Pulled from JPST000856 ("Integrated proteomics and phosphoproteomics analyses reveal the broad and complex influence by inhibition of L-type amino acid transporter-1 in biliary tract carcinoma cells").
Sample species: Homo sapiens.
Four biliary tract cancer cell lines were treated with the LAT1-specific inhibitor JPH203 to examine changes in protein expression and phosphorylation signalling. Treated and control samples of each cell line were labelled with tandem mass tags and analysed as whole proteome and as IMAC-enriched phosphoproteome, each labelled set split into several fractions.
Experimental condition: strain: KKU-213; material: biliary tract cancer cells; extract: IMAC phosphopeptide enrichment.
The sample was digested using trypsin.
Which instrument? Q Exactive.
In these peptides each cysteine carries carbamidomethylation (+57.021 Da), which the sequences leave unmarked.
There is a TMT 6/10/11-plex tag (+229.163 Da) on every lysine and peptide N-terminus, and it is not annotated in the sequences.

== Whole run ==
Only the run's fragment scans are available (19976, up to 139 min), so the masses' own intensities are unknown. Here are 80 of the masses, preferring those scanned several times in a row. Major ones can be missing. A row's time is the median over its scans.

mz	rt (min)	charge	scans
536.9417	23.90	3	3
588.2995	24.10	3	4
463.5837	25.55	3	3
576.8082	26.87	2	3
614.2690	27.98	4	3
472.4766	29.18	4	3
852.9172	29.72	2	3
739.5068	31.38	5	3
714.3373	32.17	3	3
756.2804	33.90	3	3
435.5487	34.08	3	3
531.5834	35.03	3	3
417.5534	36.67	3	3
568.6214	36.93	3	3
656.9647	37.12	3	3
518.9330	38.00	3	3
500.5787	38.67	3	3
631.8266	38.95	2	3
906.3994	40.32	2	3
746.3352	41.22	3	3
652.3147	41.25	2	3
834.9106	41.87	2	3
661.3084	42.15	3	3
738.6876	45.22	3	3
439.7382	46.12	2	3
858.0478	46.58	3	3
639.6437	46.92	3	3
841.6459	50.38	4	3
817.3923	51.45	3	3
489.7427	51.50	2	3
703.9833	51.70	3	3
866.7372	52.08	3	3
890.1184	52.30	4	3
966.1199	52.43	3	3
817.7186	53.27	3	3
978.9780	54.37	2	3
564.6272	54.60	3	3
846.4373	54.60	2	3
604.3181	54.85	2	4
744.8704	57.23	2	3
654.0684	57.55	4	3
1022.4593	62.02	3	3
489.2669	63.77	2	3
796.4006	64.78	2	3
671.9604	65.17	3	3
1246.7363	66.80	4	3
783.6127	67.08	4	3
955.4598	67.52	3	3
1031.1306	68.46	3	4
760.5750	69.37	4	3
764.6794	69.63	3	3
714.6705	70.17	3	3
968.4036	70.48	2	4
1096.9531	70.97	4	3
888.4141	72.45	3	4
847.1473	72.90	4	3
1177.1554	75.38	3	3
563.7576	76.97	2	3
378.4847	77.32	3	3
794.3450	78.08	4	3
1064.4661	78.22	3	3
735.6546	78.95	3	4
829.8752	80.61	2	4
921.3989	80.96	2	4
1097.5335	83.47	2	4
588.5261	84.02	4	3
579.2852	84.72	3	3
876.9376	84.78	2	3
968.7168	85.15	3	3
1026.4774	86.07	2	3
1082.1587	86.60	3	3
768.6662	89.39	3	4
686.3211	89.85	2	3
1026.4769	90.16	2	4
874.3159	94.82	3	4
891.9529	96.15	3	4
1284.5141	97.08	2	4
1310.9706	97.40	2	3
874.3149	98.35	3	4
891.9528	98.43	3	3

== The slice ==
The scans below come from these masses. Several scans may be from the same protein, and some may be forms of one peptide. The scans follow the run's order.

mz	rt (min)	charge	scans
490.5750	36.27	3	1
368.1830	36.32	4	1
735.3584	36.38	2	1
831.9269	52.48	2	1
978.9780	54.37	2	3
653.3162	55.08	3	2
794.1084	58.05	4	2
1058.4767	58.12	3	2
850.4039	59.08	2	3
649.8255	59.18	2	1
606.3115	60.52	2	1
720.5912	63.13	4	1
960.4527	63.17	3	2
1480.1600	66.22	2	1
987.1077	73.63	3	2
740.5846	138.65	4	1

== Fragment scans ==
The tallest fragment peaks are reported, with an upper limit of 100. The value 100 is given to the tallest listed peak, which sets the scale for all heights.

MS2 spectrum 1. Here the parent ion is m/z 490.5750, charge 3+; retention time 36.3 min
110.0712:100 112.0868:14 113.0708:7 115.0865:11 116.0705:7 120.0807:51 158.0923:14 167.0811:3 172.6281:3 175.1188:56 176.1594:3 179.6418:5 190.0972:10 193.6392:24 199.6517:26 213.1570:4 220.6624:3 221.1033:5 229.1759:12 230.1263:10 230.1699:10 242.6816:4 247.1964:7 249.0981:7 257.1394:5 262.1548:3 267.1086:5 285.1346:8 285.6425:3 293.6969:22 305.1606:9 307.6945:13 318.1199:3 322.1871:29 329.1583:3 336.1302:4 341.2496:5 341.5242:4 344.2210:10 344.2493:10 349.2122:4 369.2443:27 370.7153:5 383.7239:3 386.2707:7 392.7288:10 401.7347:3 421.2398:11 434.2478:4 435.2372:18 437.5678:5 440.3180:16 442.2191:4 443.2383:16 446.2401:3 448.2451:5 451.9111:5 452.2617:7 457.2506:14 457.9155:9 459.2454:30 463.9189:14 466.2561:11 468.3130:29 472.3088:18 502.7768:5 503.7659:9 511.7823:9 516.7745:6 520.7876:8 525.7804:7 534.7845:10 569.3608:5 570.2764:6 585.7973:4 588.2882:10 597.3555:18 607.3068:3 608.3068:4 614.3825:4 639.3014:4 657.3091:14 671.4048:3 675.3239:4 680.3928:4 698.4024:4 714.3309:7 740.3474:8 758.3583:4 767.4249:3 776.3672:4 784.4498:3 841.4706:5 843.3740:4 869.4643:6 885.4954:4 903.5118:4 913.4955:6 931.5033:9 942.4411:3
Leading candidate: RVETS[Phospho]EHFR (0.75) or RVET[Phospho]SEHFR (0.20)
Fragment assignments for the first candidate:
  110.0712 imm H
  112.0868 imm R-NH3
  120.0807 imm F
  158.0923 y1-NH3
  175.1188 y1
  193.6392 b1(2+)
  230.1263 y3(2+)
  230.1699 cleaved tag
  249.0981 internal-EH-H2O
  257.1394 internal-HF-CO
  267.1086 internal-EH
  285.1346 internal-HF
  285.6425 y4-H2O(2+)
  305.1606 y2-NH3
  307.6945 b3(2+)
  322.1871 y2
  329.1583 y5-H3PO4(2+)
  349.2122 b4-H2O(2+)
  386.2707 b1
  392.7288 b5-H3PO4(2+)
  442.2191 y3-NH3
  457.2506 b6-H3PO4(2+)
  457.9155 precursor-H3PO4(3+)
  459.2454 y3
  468.3130 b2-NH3
  525.7804 b7-H3PO4(2+)
  570.2764 y4-H2O
  588.2882 y4
  597.3555 b3-NH3
  614.3825 b3
  639.3014 b8-H2O(2+)
  657.3091 y5-H3PO4
  698.4024 b4-NH3
  758.3583 y6-H3PO4
  784.4498 b5-H3PO4
  913.4955 b6-H3PO4

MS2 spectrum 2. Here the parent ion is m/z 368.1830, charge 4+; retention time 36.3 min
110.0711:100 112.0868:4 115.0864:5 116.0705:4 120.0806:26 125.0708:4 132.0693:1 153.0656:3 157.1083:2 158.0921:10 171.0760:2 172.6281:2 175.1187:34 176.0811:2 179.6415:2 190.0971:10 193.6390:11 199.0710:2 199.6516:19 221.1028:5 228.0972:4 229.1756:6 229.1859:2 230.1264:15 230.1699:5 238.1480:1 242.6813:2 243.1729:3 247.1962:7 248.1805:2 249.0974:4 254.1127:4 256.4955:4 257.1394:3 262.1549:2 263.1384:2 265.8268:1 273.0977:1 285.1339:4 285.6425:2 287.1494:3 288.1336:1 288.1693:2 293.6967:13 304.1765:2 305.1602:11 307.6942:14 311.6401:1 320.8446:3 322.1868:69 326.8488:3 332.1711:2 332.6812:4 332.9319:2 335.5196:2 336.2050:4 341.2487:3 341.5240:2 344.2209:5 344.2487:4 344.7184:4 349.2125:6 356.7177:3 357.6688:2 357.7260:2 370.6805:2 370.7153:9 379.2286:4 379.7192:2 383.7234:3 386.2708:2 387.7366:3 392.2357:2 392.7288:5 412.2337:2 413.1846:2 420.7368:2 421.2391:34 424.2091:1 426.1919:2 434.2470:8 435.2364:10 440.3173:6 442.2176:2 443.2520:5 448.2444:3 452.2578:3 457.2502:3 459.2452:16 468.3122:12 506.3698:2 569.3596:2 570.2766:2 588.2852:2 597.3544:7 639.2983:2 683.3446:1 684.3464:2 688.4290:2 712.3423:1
Leading candidate: RVET[Phospho]SEHFR (0.90) or RVETS[Phospho]EHFR (0.10)
Fragment assignments for the first candidate:
  110.0711 imm H
  112.0868 imm R-NH3
  120.0806 imm F
  157.1083 y1-H2O
  158.0921 y1-NH3
  175.1187 y1
  193.6390 b1(2+)
  230.1264 y3(2+)
  230.1699 cleaved tag
  243.1729 b2(2+)
  257.1394 internal-HF-CO
  285.1339 internal-HF
  285.6425 y4-H2O(2+)
  304.1765 y2-H2O
  305.1602 y2-NH3
  307.6942 b3(2+)
  322.1868 y2
  349.2125 b4-H3PO4(2+)
  386.2708 b1
  392.7288 b5-H3PO4(2+)
  442.2176 y3-NH3
  457.2502 b6-H3PO4(2+)
  459.2452 y3
  468.3122 b2-NH3
  570.2766 y4-H2O
  588.2852 y4
  597.3544 b3-NH3
  639.2983 b8-H2O(2+)

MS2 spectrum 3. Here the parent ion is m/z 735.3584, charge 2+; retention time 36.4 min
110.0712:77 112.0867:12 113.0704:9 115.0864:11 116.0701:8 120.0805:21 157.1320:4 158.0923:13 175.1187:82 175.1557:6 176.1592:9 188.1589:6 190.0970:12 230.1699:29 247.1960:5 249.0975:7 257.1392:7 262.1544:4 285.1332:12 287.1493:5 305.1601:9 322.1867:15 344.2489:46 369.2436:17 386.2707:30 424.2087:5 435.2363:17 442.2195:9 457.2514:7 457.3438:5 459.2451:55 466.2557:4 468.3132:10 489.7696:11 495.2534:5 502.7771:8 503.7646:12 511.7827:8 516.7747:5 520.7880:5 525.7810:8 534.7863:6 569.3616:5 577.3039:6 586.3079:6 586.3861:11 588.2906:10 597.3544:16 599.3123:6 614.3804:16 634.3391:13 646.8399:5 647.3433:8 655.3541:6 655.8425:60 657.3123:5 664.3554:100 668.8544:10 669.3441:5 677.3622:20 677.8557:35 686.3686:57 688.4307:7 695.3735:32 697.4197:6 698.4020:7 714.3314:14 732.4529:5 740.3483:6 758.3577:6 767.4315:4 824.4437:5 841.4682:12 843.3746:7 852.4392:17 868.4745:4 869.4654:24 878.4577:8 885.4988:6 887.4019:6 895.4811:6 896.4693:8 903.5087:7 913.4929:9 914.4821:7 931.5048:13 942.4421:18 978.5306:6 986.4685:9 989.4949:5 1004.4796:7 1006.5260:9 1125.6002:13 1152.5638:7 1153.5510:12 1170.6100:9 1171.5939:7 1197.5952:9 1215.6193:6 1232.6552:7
Same neutral mass as scan 2, in a different charge state and at about the same time. A modification may sit on another residue here, which would move the fragments between the two sites. The peaks in common include that scan's b1, y1, y2, y3 and y4.
Leading candidate: RVETS[Phospho]EHFR (0.95)
Fragment assignments:
  110.0712 imm H
  112.0867 imm R-NH3
  120.0805 imm F
  158.0923 y1-NH3
  175.1187 y1
  230.1699 cleaved tag
  305.1601 y2-NH3
  322.1867 y2
  386.2707 b1
  442.2195 y3-NH3
  457.2514 b6-H3PO4(2+)
  457.3438 a2
  459.2451 y3
  468.3132 b2-NH3
  525.7810 b7-H3PO4(2+)
  586.3861 a3
  588.2906 y4
  597.3544 b3-NH3
  599.3123 b8-H3PO4(2+)
  614.3804 b3
  657.3123 y5-H3PO4
  686.3686 precursor-H3PO4(2+)
  697.4197 b4-H2O
  698.4020 b4-NH3
  758.3577 y6-H3PO4
  887.4019 y7-H3PO4
  913.4929 b6-H3PO4
  986.4685 y8-H3PO4

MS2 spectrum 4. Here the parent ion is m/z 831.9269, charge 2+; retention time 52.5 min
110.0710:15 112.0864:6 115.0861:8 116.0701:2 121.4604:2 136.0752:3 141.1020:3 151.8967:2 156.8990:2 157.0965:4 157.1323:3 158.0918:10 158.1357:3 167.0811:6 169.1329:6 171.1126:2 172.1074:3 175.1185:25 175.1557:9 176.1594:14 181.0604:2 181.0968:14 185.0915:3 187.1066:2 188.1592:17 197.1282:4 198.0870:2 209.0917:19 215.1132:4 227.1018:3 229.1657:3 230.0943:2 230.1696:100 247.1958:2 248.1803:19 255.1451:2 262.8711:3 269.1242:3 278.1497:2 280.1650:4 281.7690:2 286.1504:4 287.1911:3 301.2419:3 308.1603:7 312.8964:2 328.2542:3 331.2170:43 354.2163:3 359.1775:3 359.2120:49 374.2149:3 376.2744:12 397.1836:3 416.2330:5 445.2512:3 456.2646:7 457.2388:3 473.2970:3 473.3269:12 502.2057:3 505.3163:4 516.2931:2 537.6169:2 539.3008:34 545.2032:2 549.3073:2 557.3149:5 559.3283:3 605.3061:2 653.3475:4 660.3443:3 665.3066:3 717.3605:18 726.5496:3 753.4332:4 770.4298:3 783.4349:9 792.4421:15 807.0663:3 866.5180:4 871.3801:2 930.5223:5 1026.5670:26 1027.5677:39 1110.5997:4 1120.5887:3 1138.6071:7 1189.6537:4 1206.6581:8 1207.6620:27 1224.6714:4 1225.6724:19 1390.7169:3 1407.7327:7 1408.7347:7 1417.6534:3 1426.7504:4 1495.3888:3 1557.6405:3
Leading candidate: EPT[Phospho]PVLGSGAAAAGR (0.90) or EPTPVLGS[Phospho]GAAAAGR (0.05)
Fragment assignments for the first candidate:
  112.0864 imm R-NH3
  158.0918 y1-NH3
  175.1185 y1
  215.1132 y2-NH3
  230.1696 cleaved tag
  286.1504 y3-NH3
  331.2170 a1
  359.2120 b1
  374.2149 y4
  445.2512 y5
  456.2646 b2
  516.2931 y6
  539.3008 b3-H3PO4
  660.3443 y8
  717.3605 y9
  1026.5670 y12
  1206.6581 y14-H3PO4

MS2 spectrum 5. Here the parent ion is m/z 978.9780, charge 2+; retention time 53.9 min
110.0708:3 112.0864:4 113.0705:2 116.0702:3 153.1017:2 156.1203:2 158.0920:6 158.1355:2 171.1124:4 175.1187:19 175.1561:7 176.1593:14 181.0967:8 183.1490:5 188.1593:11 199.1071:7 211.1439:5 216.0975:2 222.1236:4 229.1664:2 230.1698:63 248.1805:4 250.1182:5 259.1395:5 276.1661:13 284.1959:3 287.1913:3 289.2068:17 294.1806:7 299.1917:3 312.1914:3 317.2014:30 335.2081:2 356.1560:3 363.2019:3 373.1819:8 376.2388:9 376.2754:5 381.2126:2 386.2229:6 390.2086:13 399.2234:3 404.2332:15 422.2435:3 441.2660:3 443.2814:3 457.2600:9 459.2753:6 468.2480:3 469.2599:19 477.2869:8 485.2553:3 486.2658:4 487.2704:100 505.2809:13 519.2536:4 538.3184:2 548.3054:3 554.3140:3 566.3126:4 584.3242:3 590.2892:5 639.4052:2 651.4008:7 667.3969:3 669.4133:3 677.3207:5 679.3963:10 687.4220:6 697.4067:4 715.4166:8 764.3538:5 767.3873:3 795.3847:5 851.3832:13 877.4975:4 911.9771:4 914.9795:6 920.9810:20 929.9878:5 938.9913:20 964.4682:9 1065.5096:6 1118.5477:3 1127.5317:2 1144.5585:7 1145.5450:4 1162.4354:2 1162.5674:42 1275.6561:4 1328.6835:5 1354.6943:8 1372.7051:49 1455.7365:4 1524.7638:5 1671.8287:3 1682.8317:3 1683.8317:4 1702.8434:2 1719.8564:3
Leading candidate: SST[Phospho]PLPTISSSAENTR (0.99)
Fragment assignments:
  112.0864 imm R-NH3
  158.0920 y1-NH3
  171.1124 internal-PT-CO
  175.1187 y1
  181.0967 internal-PT-H2O
  183.1490 internal-PL-CO
  199.1071 internal-PT
  211.1439 internal-PL
  216.0975 internal-NT
  230.1698 cleaved tag
  259.1395 y2-NH3
  276.1661 y2
  289.2068 a1
  294.1806 internal-LPT-H2O
  312.1914 internal-LPT
  317.2014 b1
  373.1819 y3-NH3
  376.2388 a2
  386.2229 b2-H2O
  390.2086 y3
  399.2234 internal-PTIS
  404.2332 b2
  487.2704 b3-H3PO4
  519.2536 y4
  584.3242 b4-H3PO4
  590.2892 y5
  677.3207 y6
  697.4067 b5-H3PO4
  764.3538 y7
  767.3873 a5
  795.3847 b5
  851.3832 y8
  929.9878 precursor-H3PO4(2+)
  964.4682 y9
  1065.5096 y10
  1144.5585 y11-H2O
  1145.5450 y11-NH3
  1162.5674 y11
  1275.6561 y12
  1354.6943 y13-H2O
  1372.7051 y13
  1455.7365 y14-H3PO4

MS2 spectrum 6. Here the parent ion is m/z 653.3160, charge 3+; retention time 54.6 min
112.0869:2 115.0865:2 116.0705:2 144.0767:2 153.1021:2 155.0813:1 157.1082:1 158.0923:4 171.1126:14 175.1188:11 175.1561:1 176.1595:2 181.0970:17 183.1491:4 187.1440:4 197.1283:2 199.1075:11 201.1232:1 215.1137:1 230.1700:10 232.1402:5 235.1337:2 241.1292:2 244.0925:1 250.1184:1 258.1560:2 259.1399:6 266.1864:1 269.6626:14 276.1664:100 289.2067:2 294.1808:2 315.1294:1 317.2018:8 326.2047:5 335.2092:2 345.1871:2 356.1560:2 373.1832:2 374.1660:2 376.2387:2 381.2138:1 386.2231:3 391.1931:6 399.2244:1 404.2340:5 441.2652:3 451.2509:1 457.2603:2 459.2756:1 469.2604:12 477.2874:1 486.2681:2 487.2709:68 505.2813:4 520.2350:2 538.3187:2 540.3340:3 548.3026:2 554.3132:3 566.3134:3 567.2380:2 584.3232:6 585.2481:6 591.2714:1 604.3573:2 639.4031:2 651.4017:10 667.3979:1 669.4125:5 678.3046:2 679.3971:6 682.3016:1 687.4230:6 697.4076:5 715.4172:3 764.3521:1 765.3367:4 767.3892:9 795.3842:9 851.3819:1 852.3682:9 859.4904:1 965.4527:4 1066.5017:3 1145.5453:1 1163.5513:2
Compared with scan 5, the neutral mass is about 0.98 Da heavier. Shared peaks include that scan's b1, b2, y1 and y2. Moved by the same mass: that scan's y3 to 391.1931, y4 to 520.2350, y5 to 591.2714, y6 to 678.3046, y7 to 765.3367.
Leading candidate: SSTPLPTIS[Phospho]SSAEN[Deamidated]TR (0.85)
Fragment assignments:
  112.0869 imm R-NH3
  157.1082 y1-H2O
  158.0923 y1-NH3
  171.1126 internal-TP-CO
  175.1188 y1
  181.0970 internal-TP-H2O
  199.1075 internal-TP
  230.1700 cleaved tag
  258.1560 y2-H2O
  259.1399 y2-NH3
  276.1664 y2
  289.2067 a1
  317.2018 b1
  373.1832 y3-H2O
  374.1660 y3-NH3
  376.2387 a2
  386.2231 b2-H2O
  391.1931 y3
  399.2244 internal-STPL
  404.2340 b2
  477.2874 a3
  487.2709 b3-H2O
  505.2813 b3
  520.2350 y4
  584.3232 b4-H2O
  591.2714 y5
  678.3046 y6
  687.4230 a5
  697.4076 b5-H2O
  715.4172 b5
  765.3367 y7
  1145.5453 y11-H3PO4

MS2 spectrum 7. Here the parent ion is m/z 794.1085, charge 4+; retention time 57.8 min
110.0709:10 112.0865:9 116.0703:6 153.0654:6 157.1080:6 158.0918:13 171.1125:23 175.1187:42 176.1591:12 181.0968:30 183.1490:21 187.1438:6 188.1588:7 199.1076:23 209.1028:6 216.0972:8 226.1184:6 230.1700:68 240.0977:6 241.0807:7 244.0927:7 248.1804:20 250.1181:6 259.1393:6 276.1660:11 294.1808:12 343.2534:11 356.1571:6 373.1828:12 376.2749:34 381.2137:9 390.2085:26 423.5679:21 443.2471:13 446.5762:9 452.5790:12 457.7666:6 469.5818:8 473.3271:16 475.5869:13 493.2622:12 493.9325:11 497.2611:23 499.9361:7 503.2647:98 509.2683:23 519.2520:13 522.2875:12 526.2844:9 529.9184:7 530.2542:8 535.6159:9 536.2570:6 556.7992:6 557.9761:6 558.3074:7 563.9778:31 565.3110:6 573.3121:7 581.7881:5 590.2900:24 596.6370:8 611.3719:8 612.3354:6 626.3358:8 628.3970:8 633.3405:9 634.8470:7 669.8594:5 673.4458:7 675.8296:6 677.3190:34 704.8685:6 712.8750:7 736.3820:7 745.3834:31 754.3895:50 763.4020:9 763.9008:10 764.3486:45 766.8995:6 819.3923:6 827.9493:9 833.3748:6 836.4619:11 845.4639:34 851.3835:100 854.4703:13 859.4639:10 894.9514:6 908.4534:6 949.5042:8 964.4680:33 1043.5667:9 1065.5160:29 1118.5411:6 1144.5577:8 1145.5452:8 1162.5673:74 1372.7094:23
Leading candidate: LREQGTES[Phospho]RSS[Phospho]T[Phospho]PLPTISSSAENTR (0.45) or LREQGTES[Phospho]RS[Phospho]ST[Phospho]PLPTISSSAENTR (0.30) or LREQGTES[Phospho]RS[Phospho]S[Phospho]TPLPTISSSAENTR (0.10)
Fragment assignments for the first candidate:
  112.0865 imm R-NH3
  157.1080 y1-H2O
  158.0918 y1-NH3
  175.1187 y1
  230.1700 cleaved tag
  259.1393 y2-NH3
  276.1660 y2
  343.2534 b1
  373.1828 y3-NH3
  390.2085 y3
  457.7666 b6(2+)
  519.2520 y4
  522.2875 b7(2+)
  556.7992 b8-H3PO4(2+)
  581.7881 y11(2+)
  590.2900 y5
  611.3719 b3-NH3
  628.3970 b3
  634.8470 b9-H3PO4(2+)
  677.3190 y6
  764.3486 y7
  833.3748 y8-H2O
  851.3835 y8
  964.4680 y9
  1043.5667 b7
  1065.5160 y10
  1144.5577 y11-H2O
  1145.5452 y11-NH3
  1162.5673 y11
  1372.7094 y13

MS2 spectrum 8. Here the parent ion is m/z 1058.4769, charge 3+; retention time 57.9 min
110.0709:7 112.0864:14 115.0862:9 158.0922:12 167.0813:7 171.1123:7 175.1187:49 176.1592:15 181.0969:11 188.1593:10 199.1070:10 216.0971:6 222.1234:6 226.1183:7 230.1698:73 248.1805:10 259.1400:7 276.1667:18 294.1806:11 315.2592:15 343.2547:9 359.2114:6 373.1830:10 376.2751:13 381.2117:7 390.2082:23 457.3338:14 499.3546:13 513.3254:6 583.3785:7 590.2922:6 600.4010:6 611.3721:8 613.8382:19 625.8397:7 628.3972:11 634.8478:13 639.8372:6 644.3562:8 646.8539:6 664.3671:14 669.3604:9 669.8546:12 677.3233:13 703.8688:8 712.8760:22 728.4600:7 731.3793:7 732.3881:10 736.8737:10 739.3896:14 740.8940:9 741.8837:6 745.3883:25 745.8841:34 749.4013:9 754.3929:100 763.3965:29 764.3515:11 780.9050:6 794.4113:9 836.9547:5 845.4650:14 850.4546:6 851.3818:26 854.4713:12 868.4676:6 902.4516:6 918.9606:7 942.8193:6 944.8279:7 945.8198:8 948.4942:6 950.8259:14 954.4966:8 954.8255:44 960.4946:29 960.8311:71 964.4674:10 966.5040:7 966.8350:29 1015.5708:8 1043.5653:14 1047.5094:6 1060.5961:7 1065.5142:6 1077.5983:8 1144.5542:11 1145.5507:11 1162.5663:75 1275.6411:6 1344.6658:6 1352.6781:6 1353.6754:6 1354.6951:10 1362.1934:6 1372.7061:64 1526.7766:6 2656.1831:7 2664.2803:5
Leading candidate: LREQGTES[Phospho]RSS[Phospho]T[Phospho]PLPTISSSAENTR (0.45) or LREQGTES[Phospho]RS[Phospho]ST[Phospho]PLPTISSSAENTR (0.35)
Fragment assignments for the first candidate:
  112.0864 imm R-NH3
  158.0922 y1-NH3
  175.1187 y1
  230.1698 cleaved tag
  259.1400 y2-NH3
  276.1667 y2
  315.2592 a1
  343.2547 b1
  373.1830 y3-NH3
  390.2082 y3
  499.3546 b2
  590.2922 y5
  600.4010 a3
  611.3721 b3-NH3
  628.3972 b3
  634.8478 b9-H3PO4(2+)
  677.3233 y6
  764.3515 y7
  851.3818 y8
  964.4674 y9
  1015.5708 a7
  1043.5653 b7
  1047.5094 y10-H2O
  1065.5142 y10
  1144.5542 y11-H2O
  1145.5507 y11-NH3
  1162.5663 y11
  1275.6411 y12
  1354.6951 y13-H2O
  1372.7061 y13

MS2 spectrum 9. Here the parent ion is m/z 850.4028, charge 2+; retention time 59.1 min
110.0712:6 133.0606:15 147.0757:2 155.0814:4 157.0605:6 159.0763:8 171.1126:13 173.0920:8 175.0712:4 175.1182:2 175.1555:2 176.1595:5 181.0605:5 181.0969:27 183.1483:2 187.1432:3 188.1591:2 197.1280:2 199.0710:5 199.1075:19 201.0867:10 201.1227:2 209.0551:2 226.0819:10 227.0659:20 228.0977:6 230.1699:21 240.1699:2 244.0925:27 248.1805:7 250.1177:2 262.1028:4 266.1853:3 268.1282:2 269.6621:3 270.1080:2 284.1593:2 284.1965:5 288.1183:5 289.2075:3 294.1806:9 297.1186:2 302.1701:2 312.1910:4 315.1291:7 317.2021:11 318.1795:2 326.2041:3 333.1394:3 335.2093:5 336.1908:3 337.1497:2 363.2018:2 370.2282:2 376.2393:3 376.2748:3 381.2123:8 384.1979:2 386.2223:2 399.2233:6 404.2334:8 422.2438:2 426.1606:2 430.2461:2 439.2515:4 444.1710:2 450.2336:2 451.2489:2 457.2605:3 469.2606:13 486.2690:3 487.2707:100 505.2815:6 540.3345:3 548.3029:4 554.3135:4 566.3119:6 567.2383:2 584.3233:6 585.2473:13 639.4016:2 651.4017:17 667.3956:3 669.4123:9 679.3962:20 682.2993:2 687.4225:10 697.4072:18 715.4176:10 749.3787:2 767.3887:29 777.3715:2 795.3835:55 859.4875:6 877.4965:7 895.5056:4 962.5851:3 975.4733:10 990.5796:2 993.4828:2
Compared with scan 5, this peptide measures about 257.15 Da lighter. Shared peaks include scan 5's b1, b2 and b5. Moved by the same mass: scan 5's y3 to 133.0606 (y1 here), y4 to 262.1028 (y2 here), y5 to 333.1394 (y3 here).
Leading candidate: SST[Phospho]PLPTISSSAEN (0.95)
Fragment assignments:
  133.0606 y1
  230.1699 cleaved tag
  244.0925 y2-H2O
  262.1028 y2
  270.1080 internal-SAE-H2O
  284.1593 internal-TIS-H2O
  288.1183 internal-SAE
  289.2075 a1
  294.1806 internal-LPT-H2O
  302.1701 internal-TIS
  312.1910 internal-LPT
  315.1291 y3-H2O
  317.2021 b1
  333.1394 y3
  376.2393 a2
  386.2223 b2-H2O
  399.2233 internal-PTIS
  404.2334 b2
  487.2707 b3-H3PO4
  567.2383 b3-H2O
  584.3233 b4-H3PO4
  585.2473 b3
  682.2993 b4
  697.4072 b5-H3PO4
  767.3887 a5
  777.3715 b5-H2O
  795.3835 b5
  895.5056 b7-H3PO4
  975.4733 b7-H2O
  993.4828 b7

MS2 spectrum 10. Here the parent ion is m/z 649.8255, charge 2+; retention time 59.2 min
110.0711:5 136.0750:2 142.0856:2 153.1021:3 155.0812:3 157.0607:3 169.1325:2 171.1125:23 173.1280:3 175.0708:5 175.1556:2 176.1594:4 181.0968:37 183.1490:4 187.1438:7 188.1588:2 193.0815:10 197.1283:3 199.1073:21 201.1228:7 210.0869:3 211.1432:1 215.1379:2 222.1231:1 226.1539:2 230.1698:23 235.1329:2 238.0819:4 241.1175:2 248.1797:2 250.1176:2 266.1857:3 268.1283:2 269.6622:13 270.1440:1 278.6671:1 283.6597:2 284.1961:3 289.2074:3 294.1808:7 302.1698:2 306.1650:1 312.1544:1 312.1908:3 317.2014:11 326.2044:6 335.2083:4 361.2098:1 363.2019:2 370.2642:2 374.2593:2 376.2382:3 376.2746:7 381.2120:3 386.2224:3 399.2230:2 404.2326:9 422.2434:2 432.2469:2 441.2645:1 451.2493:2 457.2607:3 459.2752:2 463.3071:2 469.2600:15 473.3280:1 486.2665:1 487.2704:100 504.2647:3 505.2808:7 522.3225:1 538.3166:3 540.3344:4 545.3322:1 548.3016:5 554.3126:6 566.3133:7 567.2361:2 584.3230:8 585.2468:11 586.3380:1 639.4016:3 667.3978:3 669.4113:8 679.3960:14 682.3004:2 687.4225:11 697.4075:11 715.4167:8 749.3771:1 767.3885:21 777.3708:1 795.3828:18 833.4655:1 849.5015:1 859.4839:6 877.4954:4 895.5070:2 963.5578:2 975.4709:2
Against scan 9, this peptide measures about 401.15 Da lighter. Recurring here: that scan's b1, b2, b3, b4 and b5.
Leading candidate: SST[Phospho]PLPTISS (0.98)
Fragment assignments:
  175.0708 y2-H2O
  193.0815 y2
  230.1698 cleaved tag
  289.2074 a1
  294.1808 internal-LPT-H2O
  302.1698 internal-TIS
  306.1650 y3
  312.1908 internal-LPT
  317.2014 b1
  376.2382 a2
  386.2224 b2-H2O
  399.2230 internal-PTIS
  404.2326 b2
  487.2704 b3-H3PO4
  504.2647 y5
  567.2361 b3-H2O
  584.3230 b4-H3PO4
  585.2468 b3
  682.3004 b4
  697.4075 b5-H3PO4
  767.3885 a5
  777.3708 b5-H2O
  795.3828 b5
  895.5070 b7-H3PO4
  975.4709 b7-H2O

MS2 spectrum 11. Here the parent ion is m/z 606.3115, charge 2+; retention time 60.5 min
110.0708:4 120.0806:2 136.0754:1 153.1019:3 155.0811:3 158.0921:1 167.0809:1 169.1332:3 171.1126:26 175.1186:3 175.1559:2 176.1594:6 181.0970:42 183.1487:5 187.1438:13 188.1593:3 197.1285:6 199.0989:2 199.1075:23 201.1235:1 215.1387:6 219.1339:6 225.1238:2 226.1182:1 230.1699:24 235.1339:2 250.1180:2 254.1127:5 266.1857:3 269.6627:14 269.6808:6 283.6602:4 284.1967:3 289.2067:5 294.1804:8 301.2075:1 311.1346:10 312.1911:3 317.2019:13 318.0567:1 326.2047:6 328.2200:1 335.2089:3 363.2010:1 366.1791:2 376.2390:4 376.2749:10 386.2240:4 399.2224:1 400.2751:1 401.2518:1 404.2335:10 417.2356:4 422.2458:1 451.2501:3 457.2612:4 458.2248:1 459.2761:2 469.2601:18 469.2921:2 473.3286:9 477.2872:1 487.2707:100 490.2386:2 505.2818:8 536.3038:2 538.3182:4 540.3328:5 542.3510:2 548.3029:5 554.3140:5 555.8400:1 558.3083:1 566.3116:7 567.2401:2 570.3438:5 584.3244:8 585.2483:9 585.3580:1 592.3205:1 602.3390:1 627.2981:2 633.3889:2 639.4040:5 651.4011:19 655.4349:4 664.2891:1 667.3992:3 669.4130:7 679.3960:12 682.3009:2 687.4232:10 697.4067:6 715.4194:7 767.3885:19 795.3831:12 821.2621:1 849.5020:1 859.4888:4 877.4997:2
Relative to scan 10, the neutral mass is about 87.03 Da lighter. Recurring here: scan 10's b1, b2, b3, b4 and b5. Shifted by that mass: scan 10's y3 to 219.1339 (y2 here), y5 to 417.2356 (y4 here).
Leading candidate: SST[Phospho]PLPTIS (0.85) or SSTPLPT[Phospho]IS (0.05)
Fragment assignments for the first candidate:
  201.1235 y2-H2O
  219.1339 y2
  230.1699 cleaved tag
  289.2067 a1
  294.1804 internal-LPT-H2O
  312.1911 internal-LPT
  317.2019 b1
  376.2390 a2
  386.2240 b2-H2O
  399.2224 y4-H2O
  404.2335 b2
  417.2356 y4
  487.2707 b3-H3PO4
  567.2401 b3-H2O
  584.3244 b4-H3PO4
  585.2483 b3
  664.2891 b4-H2O
  682.3009 b4
  697.4067 b5-H3PO4
  767.3885 a5
  795.3831 b5

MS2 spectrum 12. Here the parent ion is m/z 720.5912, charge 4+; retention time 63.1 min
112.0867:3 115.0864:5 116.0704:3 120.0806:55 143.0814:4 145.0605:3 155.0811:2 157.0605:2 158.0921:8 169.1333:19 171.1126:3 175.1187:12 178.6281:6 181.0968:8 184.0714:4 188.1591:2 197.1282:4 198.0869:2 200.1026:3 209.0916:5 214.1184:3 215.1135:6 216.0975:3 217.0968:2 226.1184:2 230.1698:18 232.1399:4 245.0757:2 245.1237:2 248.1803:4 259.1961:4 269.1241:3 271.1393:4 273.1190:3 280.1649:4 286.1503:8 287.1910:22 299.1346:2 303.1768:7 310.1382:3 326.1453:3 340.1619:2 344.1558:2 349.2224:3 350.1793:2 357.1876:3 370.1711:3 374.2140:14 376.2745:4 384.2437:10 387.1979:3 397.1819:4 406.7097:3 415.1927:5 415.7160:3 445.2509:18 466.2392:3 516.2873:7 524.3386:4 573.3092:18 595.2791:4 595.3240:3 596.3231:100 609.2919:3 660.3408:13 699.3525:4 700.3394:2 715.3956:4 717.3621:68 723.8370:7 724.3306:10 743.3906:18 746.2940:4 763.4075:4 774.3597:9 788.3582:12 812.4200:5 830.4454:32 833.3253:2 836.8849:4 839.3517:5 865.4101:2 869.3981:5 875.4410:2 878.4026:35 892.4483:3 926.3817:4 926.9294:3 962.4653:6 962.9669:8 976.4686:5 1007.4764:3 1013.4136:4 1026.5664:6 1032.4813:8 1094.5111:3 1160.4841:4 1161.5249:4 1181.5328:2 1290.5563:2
Against scan 4, the neutral mass is about 1216.50 Da heavier. Recurring here: that scan's y1, y4, y5, y6, y8, y9 and y12.
Leading candidate: GPPDFSSDEEREPT[Phospho]PVLGSGAAAAGR (0.99)
Fragment assignments:
  112.0867 imm R-NH3
  115.0864 internal-AA-CO
  120.0806 imm F
  143.0814 internal-AA
  145.0605 internal-GS
  158.0921 y1-NH3
  169.1333 internal-PV-CO
  171.1126 internal-LG
  175.1187 y1
  197.1282 internal-PV
  198.0869 internal-SGA-H2O
  200.1026 internal-GAA
  214.1184 internal-AAA
  215.1135 y2-NH3
  216.0975 internal-SGA
  230.1698 cleaved tag
  232.1399 y2
  245.0757 internal-DE
  259.1961 a1
  271.1393 internal-GAAA
  273.1190 internal-GSGA
  286.1503 y3-NH3
  287.1910 b1
  303.1768 y3
  310.1382 internal-PPD
  350.1793 y9-H2O(2+)
  357.1876 y4-NH3
  374.2140 y4
  384.2437 b2
  397.1819 internal-EER-H2O
  415.1927 internal-EER
  445.2509 y5
  516.2873 y6
  573.3092 y7
  596.3231 b4
  660.3408 y8
  699.3525 y9-H2O
  700.3394 y9-NH3
  715.3956 a5
  717.3621 y9
  723.8370 b11(2+)
  743.3906 b5
  788.3582 b12(2+)
  812.4200 b6-H2O
  830.4454 y10
  836.8849 b13(2+)
  875.4410 y18-H3PO4(2+)
  878.4026 b14-H3PO4(2+)
  926.9294 b15-H3PO4(2+)
  976.4686 b16-H3PO4(2+)
  1026.5664 y12
  1032.4813 b8
  1161.5249 b9
  1290.5563 b10

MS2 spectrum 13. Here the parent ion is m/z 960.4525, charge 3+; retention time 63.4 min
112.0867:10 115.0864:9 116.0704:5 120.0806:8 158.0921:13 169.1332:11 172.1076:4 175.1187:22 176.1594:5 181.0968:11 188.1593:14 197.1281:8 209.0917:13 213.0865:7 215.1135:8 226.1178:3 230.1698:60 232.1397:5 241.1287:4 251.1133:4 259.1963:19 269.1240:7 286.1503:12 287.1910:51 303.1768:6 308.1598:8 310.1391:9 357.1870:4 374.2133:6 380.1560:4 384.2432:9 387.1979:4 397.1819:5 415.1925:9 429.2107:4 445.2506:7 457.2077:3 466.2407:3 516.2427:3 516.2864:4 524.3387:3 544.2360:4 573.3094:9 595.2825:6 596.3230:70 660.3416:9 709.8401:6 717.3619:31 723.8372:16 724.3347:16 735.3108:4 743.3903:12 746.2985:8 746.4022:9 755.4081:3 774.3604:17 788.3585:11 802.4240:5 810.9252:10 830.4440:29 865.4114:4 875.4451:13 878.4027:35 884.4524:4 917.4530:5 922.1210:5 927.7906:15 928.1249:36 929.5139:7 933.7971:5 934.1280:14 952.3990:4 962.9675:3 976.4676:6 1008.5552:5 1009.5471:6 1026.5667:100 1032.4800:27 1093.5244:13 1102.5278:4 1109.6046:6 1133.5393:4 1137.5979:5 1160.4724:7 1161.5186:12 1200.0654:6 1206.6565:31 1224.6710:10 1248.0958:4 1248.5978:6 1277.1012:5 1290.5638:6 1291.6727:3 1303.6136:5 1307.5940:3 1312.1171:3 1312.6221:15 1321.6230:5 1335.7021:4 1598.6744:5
The same neutral mass as scan 12, at another charge and at about the same time. Recurring here: scan 12's y4, y5, y6, y7, y8, y9, y10 and y12.
Leading candidate: GPPDFSSDEEREPT[Phospho]PVLGSGAAAAGR (0.99)
Fragment assignments:
  112.0867 imm R-NH3
  120.0806 imm F
  158.0921 y1-NH3
  169.1332 internal-PV-CO
  175.1187 y1
  197.1281 internal-PV
  213.0865 internal-PD
  215.1135 y2-NH3
  230.1698 cleaved tag
  232.1397 y2
  259.1963 a1
  286.1503 y3-NH3
  287.1910 b1
  303.1768 y3
  310.1391 internal-PPD
  357.1870 y4-NH3
  374.2133 y4
  384.2432 b2
  397.1819 internal-EER-H2O
  415.1925 internal-EER
  445.2506 y5
  457.2077 internal-PPDF
  516.2864 y6
  544.2360 internal-EERE
  573.3094 y7
  595.2825 y13-H2O(2+)
  596.3230 b4
  660.3416 y8
  717.3619 y9
  723.8372 b11(2+)
  724.3347 b11(2+) iso1
  743.3903 b5
  746.4022 y16-H3PO4(2+)
  788.3585 b12(2+)
  810.9252 y17-H3PO4(2+)
  830.4440 y10
  875.4451 y18-H3PO4(2+)
  878.4027 b14-H3PO4(2+)
  917.4530 b7
  927.7906 precursor-H3PO4(3+)
  928.1249 precursor-H3PO4(3+) iso1
  929.5139 y11
  976.4676 b16-H3PO4(2+)
  1008.5552 y12-H2O
  1009.5471 y12-NH3
  1026.5667 y12
  1032.4800 b8
  1093.5244 y22-H3PO4(2+)
  1109.6046 y13-H3PO4
  1133.5393 b20-H3PO4(2+)
  1161.5186 b9
  1206.6565 y14-H3PO4
  1248.0958 y25-H3PO4(2+)
  1248.5978 y25-H3PO4(2+) iso1
  1290.5638 b10
  1335.7021 y15-H3PO4

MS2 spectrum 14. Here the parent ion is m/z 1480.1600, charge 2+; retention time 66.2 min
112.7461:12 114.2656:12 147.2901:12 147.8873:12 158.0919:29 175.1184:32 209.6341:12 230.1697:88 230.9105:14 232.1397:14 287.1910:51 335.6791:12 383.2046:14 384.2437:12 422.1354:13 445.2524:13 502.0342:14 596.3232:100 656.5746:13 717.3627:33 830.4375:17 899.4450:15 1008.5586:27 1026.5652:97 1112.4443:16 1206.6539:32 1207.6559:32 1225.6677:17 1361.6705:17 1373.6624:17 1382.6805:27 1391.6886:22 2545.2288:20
Leading candidate: GPPDFS[Phospho]SDEEREPT[Phospho]PVLGSGAAAAGR (0.50) or GPPDFSS[Phospho]DEEREPT[Phospho]PVLGSGAAAAGR (0.40)
Fragment assignments for the first candidate:
  158.0919 y1-NH3
  175.1184 y1
  230.1697 cleaved tag
  232.1397 y2
  287.1910 b1
  383.2046 internal-REP
  384.2437 b2
  445.2524 y5
  596.3232 b4
  717.3627 y9
  899.4450 b7-H3PO4
  1008.5586 y12-H2O
  1026.5652 y12
  1112.4443 b8
  1206.6539 y14-H3PO4
  1207.6559 y14-H3PO4 iso1

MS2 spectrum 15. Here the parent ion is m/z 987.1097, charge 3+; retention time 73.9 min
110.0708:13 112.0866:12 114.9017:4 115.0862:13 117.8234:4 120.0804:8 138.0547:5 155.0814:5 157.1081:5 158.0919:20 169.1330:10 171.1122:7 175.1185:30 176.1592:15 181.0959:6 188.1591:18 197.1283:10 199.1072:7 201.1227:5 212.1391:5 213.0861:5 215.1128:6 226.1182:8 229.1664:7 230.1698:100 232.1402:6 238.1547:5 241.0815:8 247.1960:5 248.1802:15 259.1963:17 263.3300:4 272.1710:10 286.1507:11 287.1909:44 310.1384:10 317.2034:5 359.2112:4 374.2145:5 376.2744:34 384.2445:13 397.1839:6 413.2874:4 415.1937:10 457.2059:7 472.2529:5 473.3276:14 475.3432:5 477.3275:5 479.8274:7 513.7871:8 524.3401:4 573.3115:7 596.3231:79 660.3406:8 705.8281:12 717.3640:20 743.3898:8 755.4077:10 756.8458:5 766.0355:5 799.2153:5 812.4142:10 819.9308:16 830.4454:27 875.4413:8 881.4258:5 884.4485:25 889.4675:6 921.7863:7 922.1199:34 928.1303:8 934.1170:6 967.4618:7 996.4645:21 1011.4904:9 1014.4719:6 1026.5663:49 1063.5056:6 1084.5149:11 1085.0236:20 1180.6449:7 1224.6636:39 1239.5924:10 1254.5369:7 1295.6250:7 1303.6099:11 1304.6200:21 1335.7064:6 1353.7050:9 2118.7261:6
Compared with scan 12, the neutral mass is about 79.97 Da heavier. Recurring here: scan 12's y1, y2, y4, y7, y8, y9, y10 and y12.
Leading candidate: GPPDFS[Phospho]S[Phospho]DEEREPTPVLGSGAAAAGR (0.98)
Fragment assignments:
  112.0866 imm R-NH3
  120.0804 imm F
  157.1081 y1-H2O
  158.0919 y1-NH3
  169.1330 internal-PV-CO
  171.1122 internal-LG
  175.1185 y1
  181.0959 internal-PT-H2O
  197.1283 internal-PV
  199.1072 internal-PT
  213.0861 internal-PD
  215.1128 y2-NH3
  230.1698 cleaved tag
  232.1402 y2
  259.1963 a1
  286.1507 y3-NH3
  287.1909 b1
  310.1384 internal-PPD
  374.2145 y4
  384.2445 b2
  397.1839 internal-EER-H2O
  415.1937 internal-EER
  457.2059 internal-PPDF
  513.7871 y12(2+)
  573.3115 y7
  596.3231 b4
  660.3406 y8
  717.3640 y9
  743.3898 b5
  755.4077 y16(2+)
  812.4142 b6-H3PO4
  819.9308 y17(2+)
  830.4454 y10
  875.4413 y18-H2O(2+)
  884.4485 y18(2+)
  1026.5663 y12
  1224.6636 y14
  1335.7064 y15-H2O
  1353.7050 y15

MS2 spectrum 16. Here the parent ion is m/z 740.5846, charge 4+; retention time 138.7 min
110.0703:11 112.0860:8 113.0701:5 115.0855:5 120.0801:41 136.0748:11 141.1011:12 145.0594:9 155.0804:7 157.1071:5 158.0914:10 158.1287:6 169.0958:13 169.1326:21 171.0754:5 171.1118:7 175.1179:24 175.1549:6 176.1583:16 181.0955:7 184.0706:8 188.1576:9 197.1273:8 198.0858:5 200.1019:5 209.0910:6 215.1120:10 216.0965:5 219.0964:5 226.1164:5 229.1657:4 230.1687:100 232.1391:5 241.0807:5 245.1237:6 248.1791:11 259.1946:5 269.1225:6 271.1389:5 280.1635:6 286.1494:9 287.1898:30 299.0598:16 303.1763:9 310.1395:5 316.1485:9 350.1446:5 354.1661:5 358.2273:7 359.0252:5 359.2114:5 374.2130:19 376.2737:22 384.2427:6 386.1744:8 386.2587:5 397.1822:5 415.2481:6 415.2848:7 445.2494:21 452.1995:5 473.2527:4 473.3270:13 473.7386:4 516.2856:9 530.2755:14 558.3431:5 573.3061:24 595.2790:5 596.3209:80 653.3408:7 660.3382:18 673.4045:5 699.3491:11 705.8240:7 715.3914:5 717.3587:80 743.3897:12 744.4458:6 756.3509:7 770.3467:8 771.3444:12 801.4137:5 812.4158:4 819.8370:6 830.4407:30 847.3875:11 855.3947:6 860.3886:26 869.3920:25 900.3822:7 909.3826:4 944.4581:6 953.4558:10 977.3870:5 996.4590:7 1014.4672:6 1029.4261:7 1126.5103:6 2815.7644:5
The same neutral mass as scan 15, in a different charge state, but 65 min later. A modification may sit on another residue here, which would move the fragments between the two sites. The peaks in common include scan 15's b5, y1, y2, y4, y7, y8, y9 and y10.
Leading candidate: GPPDFS[Phospho]SDEEREPT[Phospho]PVLGSGAAAAGR (0.60) or GPPDFSS[Phospho]DEEREPT[Phospho]PVLGSGAAAAGR (0.35)
Fragment assignments for the first candidate:
  112.0860 imm R-NH3
  120.0801 imm F
  145.0594 internal-GS
  157.1071 y1-H2O
  158.0914 y1-NH3
  169.1326 internal-PV-CO
  171.1118 internal-LG
  175.1179 y1
  197.1273 internal-PV
  198.0858 internal-SGA-H2O
  200.1019 internal-GAA
  215.1120 y2-NH3
  216.0965 internal-SGA
  230.1687 cleaved tag
  232.1391 y2
  259.1946 a1
  271.1389 internal-GAAA
  286.1494 y3-NH3
  287.1898 b1
  303.1763 y3
  310.1395 internal-PPD
  374.2130 y4
  384.2427 b2
  445.2494 y5
  516.2856 y6
  573.3061 y7
  596.3209 b4
  660.3382 y8
  699.3491 y9-H2O
  715.3914 a5
  717.3587 y9
  743.3897 b5
  812.4158 b6-H3PO4
  830.4407 y10
  1014.4672 b8-H3PO4

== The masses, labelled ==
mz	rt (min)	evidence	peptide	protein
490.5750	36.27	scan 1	RVETS[Phospho]EHFR (site uncertain)	TMPO
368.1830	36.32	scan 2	RVET[Phospho]SEHFR (site uncertain)	TMPO
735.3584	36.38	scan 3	RVETS[Phospho]EHFR	TMPO
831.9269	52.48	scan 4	EPT[Phospho]PVLGSGAAAAGR (site uncertain)	TMPO
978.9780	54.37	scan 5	SST[Phospho]PLPTISSSAENTR	TMPO
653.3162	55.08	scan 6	SSTPLPTIS[Phospho]SSAEN[Deamidated]TR	TMPO
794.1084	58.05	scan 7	LREQGTES[Phospho]RSS[Phospho]T[Phospho]PLPTISSSAENTR (site uncertain)	TMPO
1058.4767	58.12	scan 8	LREQGTES[Phospho]RSS[Phospho]T[Phospho]PLPTISSSAENTR (only a guess)	TMPO, if the peptide is right
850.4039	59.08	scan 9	SST[Phospho]PLPTISSSAEN	TMPO
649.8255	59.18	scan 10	SST[Phospho]PLPTISS	TMPO
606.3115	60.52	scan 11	SST[Phospho]PLPTIS (site uncertain)	TMPO
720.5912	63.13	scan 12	GPPDFSSDEEREPT[Phospho]PVLGSGAAAAGR	TMPO
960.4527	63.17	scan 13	GPPDFSSDEEREPT[Phospho]PVLGSGAAAAGR	TMPO
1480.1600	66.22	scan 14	GPPDFS[Phospho]SDEEREPT[Phospho]PVLGSGAAAAGR (site uncertain)	TMPO
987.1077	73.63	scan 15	GPPDFS[Phospho]S[Phospho]DEEREPTPVLGSGAAAAGR	TMPO
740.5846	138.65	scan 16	GPPDFS[Phospho]SDEEREPT[Phospho]PVLGSGAAAAGR (site uncertain)	TMPO

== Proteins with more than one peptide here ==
- Scans 1, 2, 3, 4, 5, 6, 7, 9, 10, 11, 12, 13, 14, 15 and 16: 8 peptides of Lamina-associated polypeptide 2, isoforms beta/gamma (TMPO, P42167). These scans cover residues 61-86, 149-173 and 261-269 of its 454 residues. Scan 8 may belong here too.